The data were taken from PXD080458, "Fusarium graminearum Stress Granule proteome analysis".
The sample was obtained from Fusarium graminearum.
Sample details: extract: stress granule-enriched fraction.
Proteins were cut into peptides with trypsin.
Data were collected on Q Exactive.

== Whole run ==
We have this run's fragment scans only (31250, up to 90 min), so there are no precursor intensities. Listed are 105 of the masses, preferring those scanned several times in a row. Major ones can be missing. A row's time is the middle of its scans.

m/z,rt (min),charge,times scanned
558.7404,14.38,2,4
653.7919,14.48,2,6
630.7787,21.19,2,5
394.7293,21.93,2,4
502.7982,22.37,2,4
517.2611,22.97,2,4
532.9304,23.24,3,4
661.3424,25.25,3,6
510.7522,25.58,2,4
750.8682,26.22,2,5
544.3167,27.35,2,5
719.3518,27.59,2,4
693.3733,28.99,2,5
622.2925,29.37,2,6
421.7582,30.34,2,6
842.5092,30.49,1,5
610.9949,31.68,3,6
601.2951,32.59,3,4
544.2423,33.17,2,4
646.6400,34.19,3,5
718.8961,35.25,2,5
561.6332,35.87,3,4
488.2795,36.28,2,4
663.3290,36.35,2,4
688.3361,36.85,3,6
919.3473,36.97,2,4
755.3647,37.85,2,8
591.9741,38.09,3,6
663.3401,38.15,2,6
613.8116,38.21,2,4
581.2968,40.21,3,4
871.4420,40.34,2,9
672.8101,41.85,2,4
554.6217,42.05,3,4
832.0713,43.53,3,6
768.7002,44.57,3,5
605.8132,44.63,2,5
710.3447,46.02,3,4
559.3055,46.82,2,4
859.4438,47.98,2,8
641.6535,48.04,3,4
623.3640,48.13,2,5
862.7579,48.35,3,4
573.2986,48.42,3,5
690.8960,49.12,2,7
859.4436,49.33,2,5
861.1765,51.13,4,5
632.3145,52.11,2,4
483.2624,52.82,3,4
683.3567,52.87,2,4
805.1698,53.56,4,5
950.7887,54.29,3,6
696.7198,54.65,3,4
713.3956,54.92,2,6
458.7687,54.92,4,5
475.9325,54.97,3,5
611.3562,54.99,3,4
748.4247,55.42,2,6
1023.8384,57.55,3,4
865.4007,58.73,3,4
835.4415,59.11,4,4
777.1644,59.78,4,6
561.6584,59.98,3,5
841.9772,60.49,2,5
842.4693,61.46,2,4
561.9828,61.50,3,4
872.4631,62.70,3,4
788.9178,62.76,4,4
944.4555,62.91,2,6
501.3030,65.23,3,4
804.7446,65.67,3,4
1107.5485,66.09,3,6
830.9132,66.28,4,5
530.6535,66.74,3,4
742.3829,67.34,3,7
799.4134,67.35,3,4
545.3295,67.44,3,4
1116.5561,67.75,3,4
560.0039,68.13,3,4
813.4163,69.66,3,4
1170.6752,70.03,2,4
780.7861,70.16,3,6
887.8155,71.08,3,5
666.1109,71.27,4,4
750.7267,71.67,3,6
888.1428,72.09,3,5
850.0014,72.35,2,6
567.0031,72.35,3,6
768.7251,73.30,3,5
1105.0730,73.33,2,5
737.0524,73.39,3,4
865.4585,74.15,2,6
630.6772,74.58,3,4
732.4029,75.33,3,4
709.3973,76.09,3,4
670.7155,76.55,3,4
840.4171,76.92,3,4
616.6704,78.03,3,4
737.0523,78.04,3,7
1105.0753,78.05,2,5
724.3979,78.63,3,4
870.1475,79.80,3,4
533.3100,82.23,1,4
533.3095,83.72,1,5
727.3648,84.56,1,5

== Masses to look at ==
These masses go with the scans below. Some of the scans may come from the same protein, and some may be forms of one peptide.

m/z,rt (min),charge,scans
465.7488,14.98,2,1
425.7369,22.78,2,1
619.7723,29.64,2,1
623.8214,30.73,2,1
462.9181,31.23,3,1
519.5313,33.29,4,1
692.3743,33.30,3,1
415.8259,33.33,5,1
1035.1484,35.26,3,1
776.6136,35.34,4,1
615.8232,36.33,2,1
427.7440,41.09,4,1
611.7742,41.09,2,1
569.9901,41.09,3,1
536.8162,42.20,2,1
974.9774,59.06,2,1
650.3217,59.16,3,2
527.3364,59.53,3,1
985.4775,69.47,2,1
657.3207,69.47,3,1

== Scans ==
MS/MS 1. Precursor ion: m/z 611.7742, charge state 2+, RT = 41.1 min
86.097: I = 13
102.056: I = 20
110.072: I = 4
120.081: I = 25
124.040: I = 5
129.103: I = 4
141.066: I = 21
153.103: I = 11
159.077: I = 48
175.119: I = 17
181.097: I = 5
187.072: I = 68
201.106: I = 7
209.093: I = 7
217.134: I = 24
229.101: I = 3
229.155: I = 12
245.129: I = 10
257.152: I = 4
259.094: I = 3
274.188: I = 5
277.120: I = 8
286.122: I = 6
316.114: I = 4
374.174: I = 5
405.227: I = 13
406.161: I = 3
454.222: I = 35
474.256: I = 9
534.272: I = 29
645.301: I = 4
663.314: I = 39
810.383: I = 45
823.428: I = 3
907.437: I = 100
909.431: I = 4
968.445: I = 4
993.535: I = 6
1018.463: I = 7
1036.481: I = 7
Fragment assignments: 102.056 Imm-E | 120.081 Imm-F | 159.077 a2 | 175.119 y1 | 187.072 b2 | 217.134 internal-PF-28 | 245.129 internal-PF | 259.094 internal-EE | 274.188 y2 | 277.120 internal-FE | 316.114 b3 | 374.174 internal-EPF | 405.227 y3 | 406.161 internal-FEE | 454.222 y7(2+) | 534.272 y4 | 645.301 y5-18 | 663.314 y5 | 810.383 y6 | 907.437 y7 | 1018.463 y8-18 | 1036.481 y8
Plausible peptides:
1. GEEPFEEMVR | 99%
Protein: Uncharacterized protein (FUG_LOCUS35225, A0A2H3FTS4, Gibberella zeae)

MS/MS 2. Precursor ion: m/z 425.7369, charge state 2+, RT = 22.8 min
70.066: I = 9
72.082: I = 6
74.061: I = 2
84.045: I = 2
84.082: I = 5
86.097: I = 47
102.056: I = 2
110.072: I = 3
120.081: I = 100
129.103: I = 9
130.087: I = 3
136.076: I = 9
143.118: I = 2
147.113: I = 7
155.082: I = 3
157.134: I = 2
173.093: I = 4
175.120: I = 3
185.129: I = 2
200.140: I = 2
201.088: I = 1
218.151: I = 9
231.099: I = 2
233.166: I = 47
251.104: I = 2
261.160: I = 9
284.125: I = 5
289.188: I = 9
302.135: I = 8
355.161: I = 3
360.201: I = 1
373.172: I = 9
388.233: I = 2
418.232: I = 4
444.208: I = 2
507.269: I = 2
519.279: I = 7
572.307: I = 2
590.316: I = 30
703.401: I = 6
Fragment assignments: 74.061 Imm-T | 84.045 Imm-E-18 | 84.082 Imm-K-17 | 86.097 Imm-L/I | 102.056 Imm-E | 120.081 Imm-F | 129.103 y1-18 | 130.087 y1-17 | 147.113 y1 | 155.082 internal-AT-18 | 157.134 internal-LA-28 | 173.093 internal-AT | 185.129 internal-LA | 200.140 y2-18 | 201.088 internal-EA | 218.151 y2 | 231.099 internal-TE | 233.166 a2 | 261.160 b2 | 284.125 internal-ATE-18 | 289.188 y3 | 302.135 internal-ATE | 373.172 internal-ATEA | 418.232 y4 | 519.279 y5 | 572.307 y6-18 | 590.316 y6 | 703.401 y7
Plausible peptides:
1. FLATEAAK | 99%
Protein: alpha-galactosidase (FUG_LOCUS179137, A0A2H3GV28, Gibberella zeae)

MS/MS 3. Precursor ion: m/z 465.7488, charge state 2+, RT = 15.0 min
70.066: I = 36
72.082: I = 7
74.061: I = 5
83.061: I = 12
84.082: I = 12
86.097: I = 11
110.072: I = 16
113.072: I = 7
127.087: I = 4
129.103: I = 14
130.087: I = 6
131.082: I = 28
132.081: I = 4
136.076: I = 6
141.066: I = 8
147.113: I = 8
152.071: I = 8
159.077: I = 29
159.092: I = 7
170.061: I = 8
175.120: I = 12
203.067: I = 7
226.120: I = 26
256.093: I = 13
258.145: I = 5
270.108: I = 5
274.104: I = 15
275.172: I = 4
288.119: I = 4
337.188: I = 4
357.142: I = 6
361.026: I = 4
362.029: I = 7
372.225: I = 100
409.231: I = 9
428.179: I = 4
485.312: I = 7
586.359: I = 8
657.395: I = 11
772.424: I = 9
Fragment assignments: 70.066 Imm-P | 74.061 Imm-T | 84.082 Imm-K-17 | 86.097 Imm-L/I | 129.103 y1-18 | 130.087 y1-17 | 131.082 a2 | 141.066 b2-18 | 147.113 y1 | 159.077 b2 | 203.067 internal-SD | 226.120 internal-PQ | 256.093 b3-18 | 258.145 y2-17 | 270.108 internal-DAT-18 | 274.104 b3 | 275.172 y2 | 288.119 internal-DAT | 372.225 y3 | 428.179 b5-18 | 485.312 y4 | 586.359 y5 | 657.395 y6 | 772.424 y7
Plausible peptides:
1. ASDATIPQK | 99%
Protein: Uncharacterized protein (FUG_LOCUS35225, A0A2H3FTS4, Gibberella zeae)

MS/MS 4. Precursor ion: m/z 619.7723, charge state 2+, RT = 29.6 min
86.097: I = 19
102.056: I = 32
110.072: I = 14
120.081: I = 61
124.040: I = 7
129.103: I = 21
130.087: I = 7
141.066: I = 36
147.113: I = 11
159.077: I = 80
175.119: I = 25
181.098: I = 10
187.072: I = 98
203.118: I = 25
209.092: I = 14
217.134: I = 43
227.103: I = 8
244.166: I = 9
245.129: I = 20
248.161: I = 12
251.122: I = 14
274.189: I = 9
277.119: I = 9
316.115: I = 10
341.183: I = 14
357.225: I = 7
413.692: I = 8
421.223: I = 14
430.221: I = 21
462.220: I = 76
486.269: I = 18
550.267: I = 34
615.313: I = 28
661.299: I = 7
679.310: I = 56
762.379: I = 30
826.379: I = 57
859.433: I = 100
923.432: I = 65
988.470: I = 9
Compared with scan 1, this peptide measures about 16.00 Da heavier. The peaks in common include scan 1's b2, b3, y1 and y2. Moved by the same mass: that scan's y3 to 421.223, y4 to 550.267, y5 to 679.310, y6 to 826.379, y7 to 923.432.
Fragment assignments: 102.056 Imm-E | 120.081 Imm-F | 159.077 a2 | 175.119 y1 | 187.072 b2 | 209.092 internal-EP-18 | 217.134 internal-PF-28 | 227.103 internal-EP | 245.129 internal-PF | 274.189 y2 | 277.119 internal-FE | 316.115 b3 | 357.225 y3-64 | 413.692 y6(2+) | 421.223 y3 | 430.221 y7-64(2+) | 462.220 y7(2+) | 486.269 y4-64 | 550.267 y4 | 615.313 y5-64 | 661.299 y5-18 | 679.310 y5 | 762.379 y6-64 | 826.379 y6 | 859.433 y7-64 | 923.432 y7 | 988.470 y8-64
Plausible peptides:
1. GEEPFEEM[+15.9949]VR | 99%
Protein: Uncharacterized protein (FUG_LOCUS35225, A0A2H3FTS4, Gibberella zeae)

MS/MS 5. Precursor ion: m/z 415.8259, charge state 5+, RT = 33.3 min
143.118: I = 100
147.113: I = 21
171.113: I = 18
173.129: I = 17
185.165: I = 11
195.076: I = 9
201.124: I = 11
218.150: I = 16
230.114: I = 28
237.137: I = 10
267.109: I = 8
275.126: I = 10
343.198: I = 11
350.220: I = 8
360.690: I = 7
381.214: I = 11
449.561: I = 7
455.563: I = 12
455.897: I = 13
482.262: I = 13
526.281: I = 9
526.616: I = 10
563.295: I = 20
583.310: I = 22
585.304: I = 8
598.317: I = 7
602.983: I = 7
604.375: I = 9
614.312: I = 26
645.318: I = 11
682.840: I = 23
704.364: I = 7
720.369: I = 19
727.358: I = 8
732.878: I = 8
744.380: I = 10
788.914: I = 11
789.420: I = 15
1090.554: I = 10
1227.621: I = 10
Fragment assignments: 143.118 a2 | 147.113 y1 | 171.113 b2 | 201.124 y2-17 | 218.150 y2 | 230.114 internal-TQ | 237.137 internal-VH | 267.109 internal-HE | 275.126 internal-HH | 343.198 internal-TQL | 350.220 internal-LVH | 360.690 y6(2+) | 381.214 y3 | 455.563 y11(3+) | 455.897 y11(3+)+i | 482.262 y4 | 526.281 y13(3+) | 526.616 y13(3+)+i | 583.310 y5 | 614.312 y10(2+) | 682.840 y11(2+) | 720.369 y6 | 788.914 y13(2+) | 789.420 y13(2+)+i | 1090.554 y9 | 1227.621 y10
Plausible peptides:
1. GLVTQLVHHEQIHTTYAK | 99%
Protein: Uncharacterized protein (FUG_LOCUS35225, A0A2H3FTS4, Gibberella zeae)

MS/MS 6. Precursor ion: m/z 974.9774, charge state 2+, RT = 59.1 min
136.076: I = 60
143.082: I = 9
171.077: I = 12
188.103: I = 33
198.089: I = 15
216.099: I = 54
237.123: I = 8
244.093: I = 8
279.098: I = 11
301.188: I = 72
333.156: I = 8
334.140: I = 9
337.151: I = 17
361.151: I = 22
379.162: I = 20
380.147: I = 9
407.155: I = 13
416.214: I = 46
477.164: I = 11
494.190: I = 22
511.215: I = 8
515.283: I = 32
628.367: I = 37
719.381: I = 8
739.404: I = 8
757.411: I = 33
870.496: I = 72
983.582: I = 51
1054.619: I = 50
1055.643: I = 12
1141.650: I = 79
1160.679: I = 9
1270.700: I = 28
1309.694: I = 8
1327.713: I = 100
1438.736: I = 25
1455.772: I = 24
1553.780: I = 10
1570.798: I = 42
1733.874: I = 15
Fragment assignments: 136.076 Imm-Y | 188.103 a2 | 198.089 b2-18 | 216.099 b2 | 244.093 internal-DQ | 279.098 internal-YD | 301.188 y3 | 361.151 b3-18 | 379.162 b3 | 380.147 internal-TYD | 407.155 internal-YDQ | 416.214 y4 | 477.164 b4-17 | 494.190 b4 | 515.283 y5 | 628.367 y6 | 719.381 y14-18(2+) | 739.404 y7-18 | 757.411 y7 | 870.496 y8 | 983.582 y9 | 1054.619 y10 | 1141.650 y11 | 1270.700 y12 | 1309.694 y13-18 | 1327.713 y13 | 1438.736 y14-17 | 1455.772 y14 | 1553.780 y15-17 | 1570.798 y15 | 1733.874 y16
Plausible peptides:
1. NTYDQGESAILELVDGPK | 99%
Protein: Uncharacterized protein (FUG_LOCUS35225, A0A2H3FTS4, Gibberella zeae)

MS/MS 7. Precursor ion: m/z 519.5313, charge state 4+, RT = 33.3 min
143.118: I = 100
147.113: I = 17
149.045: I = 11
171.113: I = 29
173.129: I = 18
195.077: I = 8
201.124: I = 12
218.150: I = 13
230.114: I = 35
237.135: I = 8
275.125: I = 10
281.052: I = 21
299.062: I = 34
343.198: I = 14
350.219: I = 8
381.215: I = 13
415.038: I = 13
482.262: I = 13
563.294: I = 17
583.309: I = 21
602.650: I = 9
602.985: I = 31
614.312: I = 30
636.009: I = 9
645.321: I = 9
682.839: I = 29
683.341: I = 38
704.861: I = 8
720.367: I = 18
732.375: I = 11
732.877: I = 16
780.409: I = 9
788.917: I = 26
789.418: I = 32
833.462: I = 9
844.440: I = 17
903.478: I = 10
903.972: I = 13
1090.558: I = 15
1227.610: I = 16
The same neutral mass as scan 5, at another charge and at about the same time. Shared peaks include that scan's y4, y5, y6, y9, y10, y10(2+), y11(2+) and y13(2+).
Fragment assignments: 143.118 a2 | 147.113 y1 | 171.113 b2 | 201.124 y2-17 | 218.150 y2 | 230.114 internal-TQ | 237.135 internal-VH | 275.125 internal-HH | 343.198 internal-TQL | 350.219 internal-LVH | 381.215 y3 | 482.262 y4 | 583.309 y5 | 602.650 y15(3+) | 614.312 y10(2+) | 682.839 y11(2+) | 683.341 y11(2+)+i | 720.367 y6 | 732.375 y12(2+) | 732.877 y12(2+)+i | 780.409 y13-17(2+) | 788.917 y13(2+) | 789.418 y13(2+)+i | 833.462 y7 | 844.440 y14-17(2+) | 903.478 y15(2+) | 1090.558 y9 | 1227.610 y10
Plausible peptides:
1. GLVTQLVHHEQIHTTYAK | 99%
Protein: Uncharacterized protein (FUG_LOCUS35225, A0A2H3FTS4, Gibberella zeae)

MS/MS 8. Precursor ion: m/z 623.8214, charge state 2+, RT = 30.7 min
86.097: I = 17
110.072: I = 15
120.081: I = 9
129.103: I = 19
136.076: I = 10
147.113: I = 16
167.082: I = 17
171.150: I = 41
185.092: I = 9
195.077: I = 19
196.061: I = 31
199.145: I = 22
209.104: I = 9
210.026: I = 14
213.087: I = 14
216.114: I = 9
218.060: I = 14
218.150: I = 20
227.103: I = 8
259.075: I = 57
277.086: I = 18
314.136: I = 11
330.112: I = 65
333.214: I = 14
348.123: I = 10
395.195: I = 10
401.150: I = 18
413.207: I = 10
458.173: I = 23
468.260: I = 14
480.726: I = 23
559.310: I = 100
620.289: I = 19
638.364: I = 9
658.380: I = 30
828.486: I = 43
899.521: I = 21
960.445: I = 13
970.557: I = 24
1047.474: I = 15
Fragment assignments: 86.097 Imm-L/I | 129.103 y1-18 | 147.113 y1 | 213.087 b2-64 | 227.103 internal-PE | 259.075 b2-18 | 277.086 b2 | 314.136 internal-PES | 330.112 b3-18 | 333.214 y3 | 348.123 b3 | 401.150 b4-18 | 413.207 internal-VPES | 458.173 b5-18 | 559.310 y5 | 658.380 y6 | 828.486 y8 | 899.521 y9 | 970.557 y10
Plausible peptides:
1. EM[+15.9949]AAGIVPESVK | 99%
Protein: Uncharacterized protein (FUG_LOCUS35225, A0A2H3FTS4, Gibberella zeae)

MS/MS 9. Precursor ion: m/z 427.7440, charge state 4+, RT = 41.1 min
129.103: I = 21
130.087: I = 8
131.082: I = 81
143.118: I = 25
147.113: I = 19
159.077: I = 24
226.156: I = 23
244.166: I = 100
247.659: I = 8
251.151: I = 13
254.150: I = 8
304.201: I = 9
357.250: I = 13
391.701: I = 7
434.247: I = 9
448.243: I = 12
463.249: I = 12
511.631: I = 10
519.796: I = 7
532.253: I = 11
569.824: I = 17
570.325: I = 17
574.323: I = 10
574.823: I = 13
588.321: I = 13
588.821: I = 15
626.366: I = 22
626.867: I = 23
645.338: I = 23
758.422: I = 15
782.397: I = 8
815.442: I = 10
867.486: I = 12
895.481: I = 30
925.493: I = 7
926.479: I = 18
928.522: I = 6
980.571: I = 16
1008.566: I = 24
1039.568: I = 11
Fragment assignments: 129.103 y1-18 | 130.087 y1-17 | 131.082 a2 | 147.113 y1 | 159.077 b2 | 226.156 y2-18 | 244.166 y2 | 247.659 y4(2+) | 251.151 internal-IH | 304.201 y5(2+) | 357.250 y3 | 532.253 internal-YRPD | 569.824 y9(2+) | 570.325 b6 | 626.366 y10(2+) | 626.867 y10(2+)+i
Plausible peptides:
1. SAQGILYRPDIHLPK | 99%
Protein: Uncharacterized protein (FUG_LOCUS35225, A0A2H3FTS4, Gibberella zeae)

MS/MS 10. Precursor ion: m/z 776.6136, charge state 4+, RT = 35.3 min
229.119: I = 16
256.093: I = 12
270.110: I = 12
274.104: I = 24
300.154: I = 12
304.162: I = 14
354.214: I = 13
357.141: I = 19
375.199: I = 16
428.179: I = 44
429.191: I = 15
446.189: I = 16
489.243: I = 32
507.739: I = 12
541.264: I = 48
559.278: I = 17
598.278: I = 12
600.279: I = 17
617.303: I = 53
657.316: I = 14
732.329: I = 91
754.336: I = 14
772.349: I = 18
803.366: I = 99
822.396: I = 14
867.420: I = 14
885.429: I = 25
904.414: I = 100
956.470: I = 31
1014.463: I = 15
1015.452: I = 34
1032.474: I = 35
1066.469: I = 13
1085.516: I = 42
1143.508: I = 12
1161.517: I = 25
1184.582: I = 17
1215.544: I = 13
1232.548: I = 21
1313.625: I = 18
Fragment assignments: 229.119 internal-EV | 256.093 b3-18 | 274.104 b3 | 300.154 internal-AEV | 304.162 y2 | 354.214 internal-PQK | 375.199 y3 | 428.179 b5-18 | 446.189 b5 | 489.243 y4 | 507.739 y9-18(2+) | 541.264 b6-18 | 559.278 b6 | 600.279 y5-17 | 617.303 y5 | 732.329 y6 | 803.366 y7 | 822.396 b16(2+) | 904.414 y8 | 1014.463 y9-18 | 1015.452 y9-17 | 1032.474 y9 | 1143.508 y10-18 | 1161.517 y10 | 1232.548 y11
Plausible peptides:
1. ASDATIPQKDESSLAEVEAEQTADQNAER | 99%
Protein: Uncharacterized protein (FUG_LOCUS35225, A0A2H3FTS4, Gibberella zeae)

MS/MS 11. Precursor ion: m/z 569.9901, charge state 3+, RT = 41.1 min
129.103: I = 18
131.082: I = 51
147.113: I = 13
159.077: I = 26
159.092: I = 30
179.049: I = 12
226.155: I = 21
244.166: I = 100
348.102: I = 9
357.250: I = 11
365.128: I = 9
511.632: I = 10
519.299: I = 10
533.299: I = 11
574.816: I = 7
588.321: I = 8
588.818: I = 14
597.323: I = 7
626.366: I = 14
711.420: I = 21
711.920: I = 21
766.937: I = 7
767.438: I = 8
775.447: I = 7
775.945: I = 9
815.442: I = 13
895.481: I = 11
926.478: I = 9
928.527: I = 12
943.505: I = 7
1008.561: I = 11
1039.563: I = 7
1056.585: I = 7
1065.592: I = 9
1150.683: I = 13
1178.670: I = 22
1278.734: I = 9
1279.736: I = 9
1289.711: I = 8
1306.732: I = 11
The same neutral mass as scan 9, at another charge and at about the same time. Recurring here: that scan's b2, y1, y2, y3 and y10(2+).
Fragment assignments: 129.103 y1-18 | 131.082 a2 | 147.113 y1 | 159.077 b2 | 226.155 y2-18 | 244.166 y2 | 357.250 y3 | 626.366 y10(2+) | 711.420 y12(2+) | 711.920 y12(2+)+i | 766.937 y13-17(2+) | 767.438 y13-17(2+)+i | 775.447 y13(2+) | 775.945 y13(2+)+i
Plausible peptides:
1. SAQGILYRPDIHLPK | 90%
Protein: Uncharacterized protein (FUG_LOCUS35225, A0A2H3FTS4, Gibberella zeae)

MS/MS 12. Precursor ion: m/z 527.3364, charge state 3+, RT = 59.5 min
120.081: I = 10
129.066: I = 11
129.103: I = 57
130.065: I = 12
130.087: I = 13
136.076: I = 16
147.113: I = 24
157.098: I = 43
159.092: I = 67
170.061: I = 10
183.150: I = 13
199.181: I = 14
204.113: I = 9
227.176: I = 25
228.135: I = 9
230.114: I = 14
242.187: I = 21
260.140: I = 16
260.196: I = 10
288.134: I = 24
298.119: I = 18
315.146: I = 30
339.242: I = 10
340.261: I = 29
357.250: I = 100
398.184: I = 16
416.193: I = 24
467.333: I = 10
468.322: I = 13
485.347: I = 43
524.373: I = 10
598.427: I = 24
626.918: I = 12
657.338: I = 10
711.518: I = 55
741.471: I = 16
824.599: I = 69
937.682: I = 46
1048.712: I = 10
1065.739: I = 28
Fragment assignments: 129.066 internal-GA | 129.103 a2 | 130.087 y1-17 | 147.113 y1 | 157.098 b2 | 159.092 Imm-W | 199.181 internal-II-28 | 227.176 internal-II | 228.135 b3 | 230.114 internal-GAT | 242.187 y2-18 | 260.140 internal-TW-28 | 260.196 y2 | 288.134 internal-TW | 315.146 internal-WQ | 339.242 y3-18 | 340.261 internal-IIL | 357.250 y3 | 398.184 internal-TWQ-18 | 416.193 internal-TWQ | 467.333 y4-18 | 468.322 y4-17 | 485.347 y4 | 598.427 y5 | 711.518 y6 | 824.599 y7 | 937.682 y8 | 1048.712 y9-17 | 1065.739 y9
Plausible peptides:
1. VGATWQIILLKPLK | 99%
Protein: alpha-galactosidase (FUG_LOCUS179137, A0A2H3GV28, Gibberella zeae)

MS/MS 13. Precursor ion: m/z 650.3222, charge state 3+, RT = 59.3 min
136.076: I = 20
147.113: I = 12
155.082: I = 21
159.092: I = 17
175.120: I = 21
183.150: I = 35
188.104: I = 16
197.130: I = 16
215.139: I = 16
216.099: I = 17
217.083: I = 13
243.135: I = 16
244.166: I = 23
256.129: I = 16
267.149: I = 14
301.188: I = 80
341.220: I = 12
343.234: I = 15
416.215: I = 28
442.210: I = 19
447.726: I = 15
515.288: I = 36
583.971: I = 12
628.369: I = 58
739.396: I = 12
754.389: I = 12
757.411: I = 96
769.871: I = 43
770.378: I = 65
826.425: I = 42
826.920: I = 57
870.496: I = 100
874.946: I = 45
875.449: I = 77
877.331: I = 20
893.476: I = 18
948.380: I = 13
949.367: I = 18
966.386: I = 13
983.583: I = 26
The same neutral mass as scan 6, in a different charge state and at about the same time. The peaks in common include that scan's b2, y3, y4, y5, y6, y7, y8 and y9.
Fragment assignments: 136.076 Imm-Y | 147.113 y1 | 155.082 internal-GP | 188.104 a2 | 215.139 internal-LE-28 | 216.099 b2 | 217.083 internal-ES | 243.135 internal-LE | 244.166 y2 | 301.188 y3 | 416.215 y4 | 515.288 y5 | 628.369 y6 | 739.396 y7-18 | 757.411 y7 | 870.496 y8 | 877.331 b8-18 | 948.380 b9-18 | 966.386 b9 | 983.583 y9
Plausible peptides:
1. NTYDQGESAILELVDGPK | 99%
Protein: Uncharacterized protein (FUG_LOCUS35225, A0A2H3FTS4, Gibberella zeae)

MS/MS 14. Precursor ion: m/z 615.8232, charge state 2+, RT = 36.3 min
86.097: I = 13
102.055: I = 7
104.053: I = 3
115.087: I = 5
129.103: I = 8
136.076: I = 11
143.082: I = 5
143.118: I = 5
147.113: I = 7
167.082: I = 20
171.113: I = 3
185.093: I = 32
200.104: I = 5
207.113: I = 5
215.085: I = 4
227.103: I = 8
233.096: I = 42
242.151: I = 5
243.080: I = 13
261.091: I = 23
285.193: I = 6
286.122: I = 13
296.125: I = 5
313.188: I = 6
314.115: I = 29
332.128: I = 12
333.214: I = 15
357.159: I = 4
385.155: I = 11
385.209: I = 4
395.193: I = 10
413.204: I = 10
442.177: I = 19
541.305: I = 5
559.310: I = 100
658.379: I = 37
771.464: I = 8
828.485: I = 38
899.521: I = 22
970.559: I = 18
Against scan 8, this peptide measures about 16.00 Da lighter. Recurring here: that scan's y1, y3, y5, y6, y8, y9 and y10. Moved by the same mass: scan 8's b2 to 261.091, b3 to 332.128.
Fragment assignments: 86.097 Imm-L/I | 102.055 a1 | 104.053 Imm-M | 115.087 internal-AA-28 | 129.103 y1-18 | 143.082 internal-AA | 143.118 internal-GI-28 | 147.113 y1 | 171.113 internal-GI | 200.104 internal-AAG | 227.103 internal-PE | 233.096 a2 | 242.151 internal-AGI | 243.080 b2-18 | 261.091 b2 | 313.188 internal-AAGI | 314.115 b3-18 | 332.128 b3 | 333.214 y3 | 385.155 b4-18 | 413.204 internal-VPES | 442.177 b5-18 | 541.305 y5-18 | 559.310 y5 | 658.379 y6 | 771.464 y7 | 828.485 y8 | 899.521 y9 | 970.559 y10
Plausible peptides:
1. EMAAGIVPESVK | 99%
Protein: Uncharacterized protein (FUG_LOCUS35225, A0A2H3FTS4, Gibberella zeae)

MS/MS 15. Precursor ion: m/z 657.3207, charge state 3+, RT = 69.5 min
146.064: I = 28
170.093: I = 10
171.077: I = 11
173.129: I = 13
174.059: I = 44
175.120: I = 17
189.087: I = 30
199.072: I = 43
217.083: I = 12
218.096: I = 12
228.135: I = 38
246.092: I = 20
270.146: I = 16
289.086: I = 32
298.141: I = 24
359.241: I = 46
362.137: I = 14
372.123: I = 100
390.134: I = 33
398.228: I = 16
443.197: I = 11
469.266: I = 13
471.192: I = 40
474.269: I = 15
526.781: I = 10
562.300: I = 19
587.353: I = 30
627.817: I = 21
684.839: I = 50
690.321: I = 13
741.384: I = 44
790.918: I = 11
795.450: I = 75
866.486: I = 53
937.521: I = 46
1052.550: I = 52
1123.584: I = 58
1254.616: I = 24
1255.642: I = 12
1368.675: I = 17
Fragment assignments: 146.064 a1 | 174.059 b1 | 175.120 y1 | 189.087 internal-DT-28 | 199.072 internal-DT-18 | 217.083 internal-DT | 218.096 internal-NM-28 | 228.135 internal-IN | 246.092 internal-NM | 289.086 b2 | 359.241 y3 | 362.137 a3 | 372.123 b3-18 | 390.134 b3 | 398.228 y7(2+) | 469.266 y9(2+) | 471.192 b4-18 | 474.269 y4 | 526.781 y10(2+) | 562.300 y11(2+) | 587.353 y5 | 627.817 y12(2+) | 684.839 y13(2+) | 741.384 y14(2+) | 790.918 y15(2+) | 795.450 y7 | 866.486 y8 | 937.521 y9 | 1052.550 y10 | 1123.584 y11 | 1368.675 y13
Plausible peptides:
1. [+42.0106]-MDTVINMADAAHALDLAR | 99%
Protein: Chorismate mutase (FUG_LOCUS187883, A0A2H3G0Y6, Gibberella zeae)

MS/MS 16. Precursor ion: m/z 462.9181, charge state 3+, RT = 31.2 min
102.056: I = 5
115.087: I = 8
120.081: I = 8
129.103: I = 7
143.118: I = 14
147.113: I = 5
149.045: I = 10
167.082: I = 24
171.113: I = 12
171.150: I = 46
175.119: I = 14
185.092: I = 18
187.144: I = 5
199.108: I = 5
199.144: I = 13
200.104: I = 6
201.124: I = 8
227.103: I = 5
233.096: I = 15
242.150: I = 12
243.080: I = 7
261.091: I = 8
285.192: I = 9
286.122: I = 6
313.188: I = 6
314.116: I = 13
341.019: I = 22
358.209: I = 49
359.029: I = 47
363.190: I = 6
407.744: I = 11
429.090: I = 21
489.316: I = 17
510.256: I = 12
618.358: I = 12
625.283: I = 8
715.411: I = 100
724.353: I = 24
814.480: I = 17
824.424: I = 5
Compared with scan 14, this peptide measures about 156.10 Da heavier. Shared peaks include scan 14's b2. Shifted by that mass: that scan's y3 to 489.316 (y4 here), y5 to 715.411 (y6 here), y6 to 814.480 (y7 here).
Fragment assignments: 102.056 a1 | 143.118 internal-GI-28 | 171.113 internal-GI | 175.119 y1 | 199.108 internal-PE-28 | 200.104 internal-AAG | 227.103 internal-PE | 233.096 a2 | 242.150 internal-AGI | 243.080 b2-18 | 261.091 b2 | 313.188 internal-AAGI | 314.116 b3-18 | 358.209 y6(2+) | 407.744 y7(2+) | 489.316 y4 | 618.358 y5 | 715.411 y6 | 814.480 y7
Plausible peptides:
1. EMAAGIVPESVKR | 99%
Protein: Uncharacterized protein (FUG_LOCUS35225, A0A2H3FTS4, Gibberella zeae)
Likely interfering peptide: VVVDFSEK (2+, m/z 461.75): 147.113 y1 | 199.144 b2 | 363.190 y3 | 510.256 y4 | 625.283 y5 | 724.353 y6

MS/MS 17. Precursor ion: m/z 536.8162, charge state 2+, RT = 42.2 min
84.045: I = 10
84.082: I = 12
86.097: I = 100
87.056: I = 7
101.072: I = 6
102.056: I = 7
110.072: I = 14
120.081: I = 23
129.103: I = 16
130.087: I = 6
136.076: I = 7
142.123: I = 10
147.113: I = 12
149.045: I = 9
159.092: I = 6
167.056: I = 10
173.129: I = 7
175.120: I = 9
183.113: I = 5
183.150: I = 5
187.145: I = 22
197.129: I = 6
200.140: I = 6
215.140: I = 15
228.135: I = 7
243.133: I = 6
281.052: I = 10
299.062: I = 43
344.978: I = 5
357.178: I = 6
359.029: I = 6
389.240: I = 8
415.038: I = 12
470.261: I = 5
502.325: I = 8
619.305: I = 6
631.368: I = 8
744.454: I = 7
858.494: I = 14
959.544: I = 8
Fragment assignments: 84.045 Imm-E-18 | 84.082 Imm-K-17 | 86.097 Imm-L/I | 87.056 Imm-N | 102.056 Imm-E | 129.103 y1-18 | 130.087 y1-17 | 147.113 y1 | 187.145 a2 | 197.129 b2-18 | 200.140 internal-NL-28 | 215.140 b2 | 228.135 internal-NL | 243.133 internal-LE | 357.178 internal-NLE | 389.240 y3 | 470.261 internal-NLEL | 502.325 y4 | 631.368 y5 | 744.454 y6 | 858.494 y7 | 959.544 y8
Plausible peptides:
1. LTNLELLEK | 99%
Protein: Pre-mRNA-splicing factor SPF27 (FUG_LOCUS179115, A0A2H3GV50, Gibberella zeae)

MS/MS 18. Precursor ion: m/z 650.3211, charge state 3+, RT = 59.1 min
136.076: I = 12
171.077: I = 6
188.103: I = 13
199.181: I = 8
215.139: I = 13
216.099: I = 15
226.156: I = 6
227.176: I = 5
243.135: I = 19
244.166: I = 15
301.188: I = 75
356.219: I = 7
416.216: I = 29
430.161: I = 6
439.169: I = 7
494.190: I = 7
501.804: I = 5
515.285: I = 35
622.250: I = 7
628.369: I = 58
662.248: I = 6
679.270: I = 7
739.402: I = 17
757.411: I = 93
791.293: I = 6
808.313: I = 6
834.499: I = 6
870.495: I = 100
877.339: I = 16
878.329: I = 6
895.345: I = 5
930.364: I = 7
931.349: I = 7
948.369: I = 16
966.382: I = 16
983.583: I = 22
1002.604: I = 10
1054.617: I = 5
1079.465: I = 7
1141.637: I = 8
Same neutral mass as scan 6, in a different charge state and at about the same time. Recurring here: scan 6's y3, y4, y5, y6, y7, y8, y9 and y10.
Fragment assignments: 136.076 Imm-Y | 188.103 a2 | 199.181 internal-IL-28 | 215.139 internal-LE-28 | 216.099 b2 | 226.156 y2-18 | 227.176 internal-IL | 243.135 internal-LE | 244.166 y2 | 301.188 y3 | 356.219 internal-ILE | 416.216 y4 | 430.161 internal-DQGE | 494.190 b4 | 515.285 y5 | 622.250 b5 | 628.369 y6 | 662.248 b6-17 | 679.270 b6 | 739.402 y7-18 | 757.411 y7 | 791.293 b7-17 | 808.313 b7 | 870.495 y8 | 877.339 b8-18 | 895.345 b8 | 948.369 b9-18 | 966.382 b9 | 983.583 y9 | 1054.617 y10 | 1079.465 b10
Plausible peptides:
1. NTYDQGESAILELVDGPK | 99%
Protein: Uncharacterized protein (FUG_LOCUS35225, A0A2H3FTS4, Gibberella zeae)

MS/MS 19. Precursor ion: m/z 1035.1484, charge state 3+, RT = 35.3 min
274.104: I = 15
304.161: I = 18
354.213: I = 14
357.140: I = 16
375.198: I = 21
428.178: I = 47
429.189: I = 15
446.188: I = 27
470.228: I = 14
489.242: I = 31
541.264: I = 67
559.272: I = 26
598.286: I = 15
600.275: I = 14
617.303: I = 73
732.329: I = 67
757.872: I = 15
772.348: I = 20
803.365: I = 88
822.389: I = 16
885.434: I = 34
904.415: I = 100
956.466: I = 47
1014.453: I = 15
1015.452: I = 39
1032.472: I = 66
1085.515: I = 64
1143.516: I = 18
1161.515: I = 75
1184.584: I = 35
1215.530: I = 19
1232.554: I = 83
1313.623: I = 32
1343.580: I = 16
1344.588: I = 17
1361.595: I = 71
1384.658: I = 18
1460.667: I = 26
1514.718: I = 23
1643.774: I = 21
Same neutral mass as scan 10, in a different charge state and at about the same time. Recurring here: that scan's y4, y5, y6, y7, y8, y9, y10 and y11.
Fragment assignments: 274.104 b3 | 304.161 y2 | 354.213 internal-PQK | 375.198 y3 | 428.178 b5-18 | 446.188 b5 | 489.242 y4 | 541.264 b6-18 | 559.272 b6 | 598.286 internal-PQKDE | 600.275 y5-17 | 617.303 y5 | 732.329 y6 | 757.872 b15(2+) | 803.365 y7 | 822.389 b16(2+) | 904.415 y8 | 1014.453 y9-18 | 1015.452 y9-17 | 1032.472 y9 | 1143.516 y10-18 | 1161.515 y10 | 1215.530 y11-17 | 1232.554 y11 | 1343.580 y12-18 | 1344.588 y12-18+i | 1361.595 y12 | 1460.667 y13 | 1514.718 b15 | 1643.774 b16
Plausible peptides:
1. ASDATIPQKDESSLAEVEAEQTADQNAER | 99%
Protein: Uncharacterized protein (FUG_LOCUS35225, A0A2H3FTS4, Gibberella zeae)

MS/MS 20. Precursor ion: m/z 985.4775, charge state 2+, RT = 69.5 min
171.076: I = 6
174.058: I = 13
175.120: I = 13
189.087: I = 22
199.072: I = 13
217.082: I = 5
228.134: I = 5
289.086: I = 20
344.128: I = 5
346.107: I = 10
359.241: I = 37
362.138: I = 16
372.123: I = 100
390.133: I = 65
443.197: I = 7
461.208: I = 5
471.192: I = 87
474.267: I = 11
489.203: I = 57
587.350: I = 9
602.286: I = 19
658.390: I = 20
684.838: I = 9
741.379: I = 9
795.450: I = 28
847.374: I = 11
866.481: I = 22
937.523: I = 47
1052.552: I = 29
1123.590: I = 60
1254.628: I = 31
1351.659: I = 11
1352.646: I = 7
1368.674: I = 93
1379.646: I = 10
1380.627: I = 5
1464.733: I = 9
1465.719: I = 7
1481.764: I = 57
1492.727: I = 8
Same neutral mass as scan 15, in a different charge state and at about the same time. The peaks in common include that scan's y7, y8, y9, y10, y11, y13, y13(2+) and y14(2+).
Fragment assignments: 174.058 b1 | 175.120 y1 | 189.087 internal-DT-28 | 199.072 internal-DT-18 | 217.082 internal-DT | 228.134 internal-IN | 289.086 b2 | 359.241 y3 | 362.138 a3 | 372.123 b3-18 | 390.133 b3 | 461.208 a4 | 471.192 b4-18 | 474.267 y4 | 489.203 b4 | 587.350 y5 | 602.286 b5 | 658.390 y6 | 684.838 y13(2+) | 741.379 y14(2+) | 795.450 y7 | 847.374 b7 | 866.481 y8 | 937.523 y9 | 1052.552 y10 | 1123.590 y11 | 1254.628 y12 | 1368.674 y13 | 1464.733 y14-17 | 1481.764 y14
Plausible peptides:
1. [+42.0106]-MDTVINMADAAHALDLAR | 99%
Protein: Chorismate mutase (FUG_LOCUS187883, A0A2H3G0Y6, Gibberella zeae)

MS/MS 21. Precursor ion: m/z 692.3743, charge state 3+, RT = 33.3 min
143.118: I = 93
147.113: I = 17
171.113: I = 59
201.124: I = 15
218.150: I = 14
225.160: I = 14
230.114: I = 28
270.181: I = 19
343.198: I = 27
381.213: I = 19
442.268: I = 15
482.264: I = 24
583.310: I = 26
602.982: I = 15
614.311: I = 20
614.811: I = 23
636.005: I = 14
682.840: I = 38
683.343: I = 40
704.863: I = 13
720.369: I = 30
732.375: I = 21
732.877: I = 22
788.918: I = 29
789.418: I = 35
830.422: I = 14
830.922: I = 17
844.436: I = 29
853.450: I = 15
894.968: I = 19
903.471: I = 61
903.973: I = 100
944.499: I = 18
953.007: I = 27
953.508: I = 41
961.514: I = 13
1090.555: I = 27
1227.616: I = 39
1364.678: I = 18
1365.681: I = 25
The same neutral mass as scan 7, at another charge and at about the same time. The peaks in common include scan 7's y6, y9, y10, y10(2+), y11(2+), y12(2+), y13(2+) and y15(2+).
Fragment assignments: 143.118 a2 | 147.113 y1 | 171.113 b2 | 201.124 y2-17 | 218.150 y2 | 230.114 internal-TQ | 270.181 b3 | 343.198 internal-TQL | 381.213 y3 | 442.268 internal-LVTQ | 482.264 y4 | 583.310 y5 | 614.311 y10(2+) | 614.811 y10(2+)+i | 682.840 y11(2+) | 683.343 y11(2+)+i | 720.369 y6 | 732.375 y12(2+) | 732.877 y12(2+)+i | 788.918 y13(2+) | 789.418 y13(2+)+i | 844.436 y14-17(2+) | 903.471 y15(2+) | 903.973 y15(2+)+i | 953.007 y16(2+) | 953.508 y16(2+)+i | 961.514 y8 | 1090.555 y9 | 1227.616 y10 | 1364.678 y11 | 1365.681 y11+i
Plausible peptides:
1. GLVTQLVHHEQIHTTYAK | 99%
Protein: Uncharacterized protein (FUG_LOCUS35225, A0A2H3FTS4, Gibberella zeae)

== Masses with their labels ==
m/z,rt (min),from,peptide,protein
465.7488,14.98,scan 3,ASDATIPQK,Uncharacterized protein (A0A2H3FTS4)
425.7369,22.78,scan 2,FLATEAAK,alpha-galactosidase (A0A2H3GV28)
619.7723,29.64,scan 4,GEEPFEEM[+15.9949]VR,Uncharacterized protein (A0A2H3FTS4)
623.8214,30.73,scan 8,EM[+15.9949]AAGIVPESVK,Uncharacterized protein (A0A2H3FTS4)
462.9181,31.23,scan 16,EMAAGIVPESVKR,Uncharacterized protein (A0A2H3FTS4)
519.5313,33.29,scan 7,GLVTQLVHHEQIHTTYAK,Uncharacterized protein (A0A2H3FTS4)
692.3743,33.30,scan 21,GLVTQLVHHEQIHTTYAK,Uncharacterized protein (A0A2H3FTS4)
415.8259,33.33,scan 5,GLVTQLVHHEQIHTTYAK,Uncharacterized protein (A0A2H3FTS4)
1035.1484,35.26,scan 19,ASDATIPQKDESSLAEVEAEQTADQNAER,Uncharacterized protein (A0A2H3FTS4)
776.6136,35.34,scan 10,ASDATIPQKDESSLAEVEAEQTADQNAER,Uncharacterized protein (A0A2H3FTS4)
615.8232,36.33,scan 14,EMAAGIVPESVK,Uncharacterized protein (A0A2H3FTS4)
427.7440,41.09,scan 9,SAQGILYRPDIHLPK,Uncharacterized protein (A0A2H3FTS4)
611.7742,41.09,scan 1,GEEPFEEMVR,Uncharacterized protein (A0A2H3FTS4)
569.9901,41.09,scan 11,SAQGILYRPDIHLPK,Uncharacterized protein (A0A2H3FTS4)
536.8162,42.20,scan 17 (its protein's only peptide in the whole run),LTNLELLEK,Pre-mRNA-splicing factor SPF27 (A0A2H3GV50) (rests on one peptide)
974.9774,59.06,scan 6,NTYDQGESAILELVDGPK,Uncharacterized protein (A0A2H3FTS4)
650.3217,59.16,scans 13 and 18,NTYDQGESAILELVDGPK,Uncharacterized protein (A0A2H3FTS4)
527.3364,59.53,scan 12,VGATWQIILLKPLK,alpha-galactosidase (A0A2H3GV28)
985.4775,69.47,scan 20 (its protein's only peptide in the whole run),[+42.0106]-MDTVINMADAAHALDLAR,Chorismate mutase (A0A2H3G0Y6) (rests on one peptide)
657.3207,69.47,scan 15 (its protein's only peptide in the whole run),[+42.0106]-MDTVINMADAAHALDLAR,Chorismate mutase (A0A2H3G0Y6) (rests on one peptide)

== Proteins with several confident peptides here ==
- Scans 1, 3, 4, 5, 6, 7, 8, 9, 10, 11, 13, 14, 16, 18, 19 and 21: 8 peptides of Uncharacterized protein (FUG_LOCUS35225, A0A2H3FTS4, Gibberella zeae). These scans cover residues 24-41, 66-80, 106-123, 160-169, 176-204 and 207-219 of its 222 residues.
- Scans 2 and 12: 2 peptides of alpha-galactosidase (FUG_LOCUS179137, A0A2H3GV28, Gibberella zeae). These scans cover residues 87-100 and 229-236 of its 344 residues.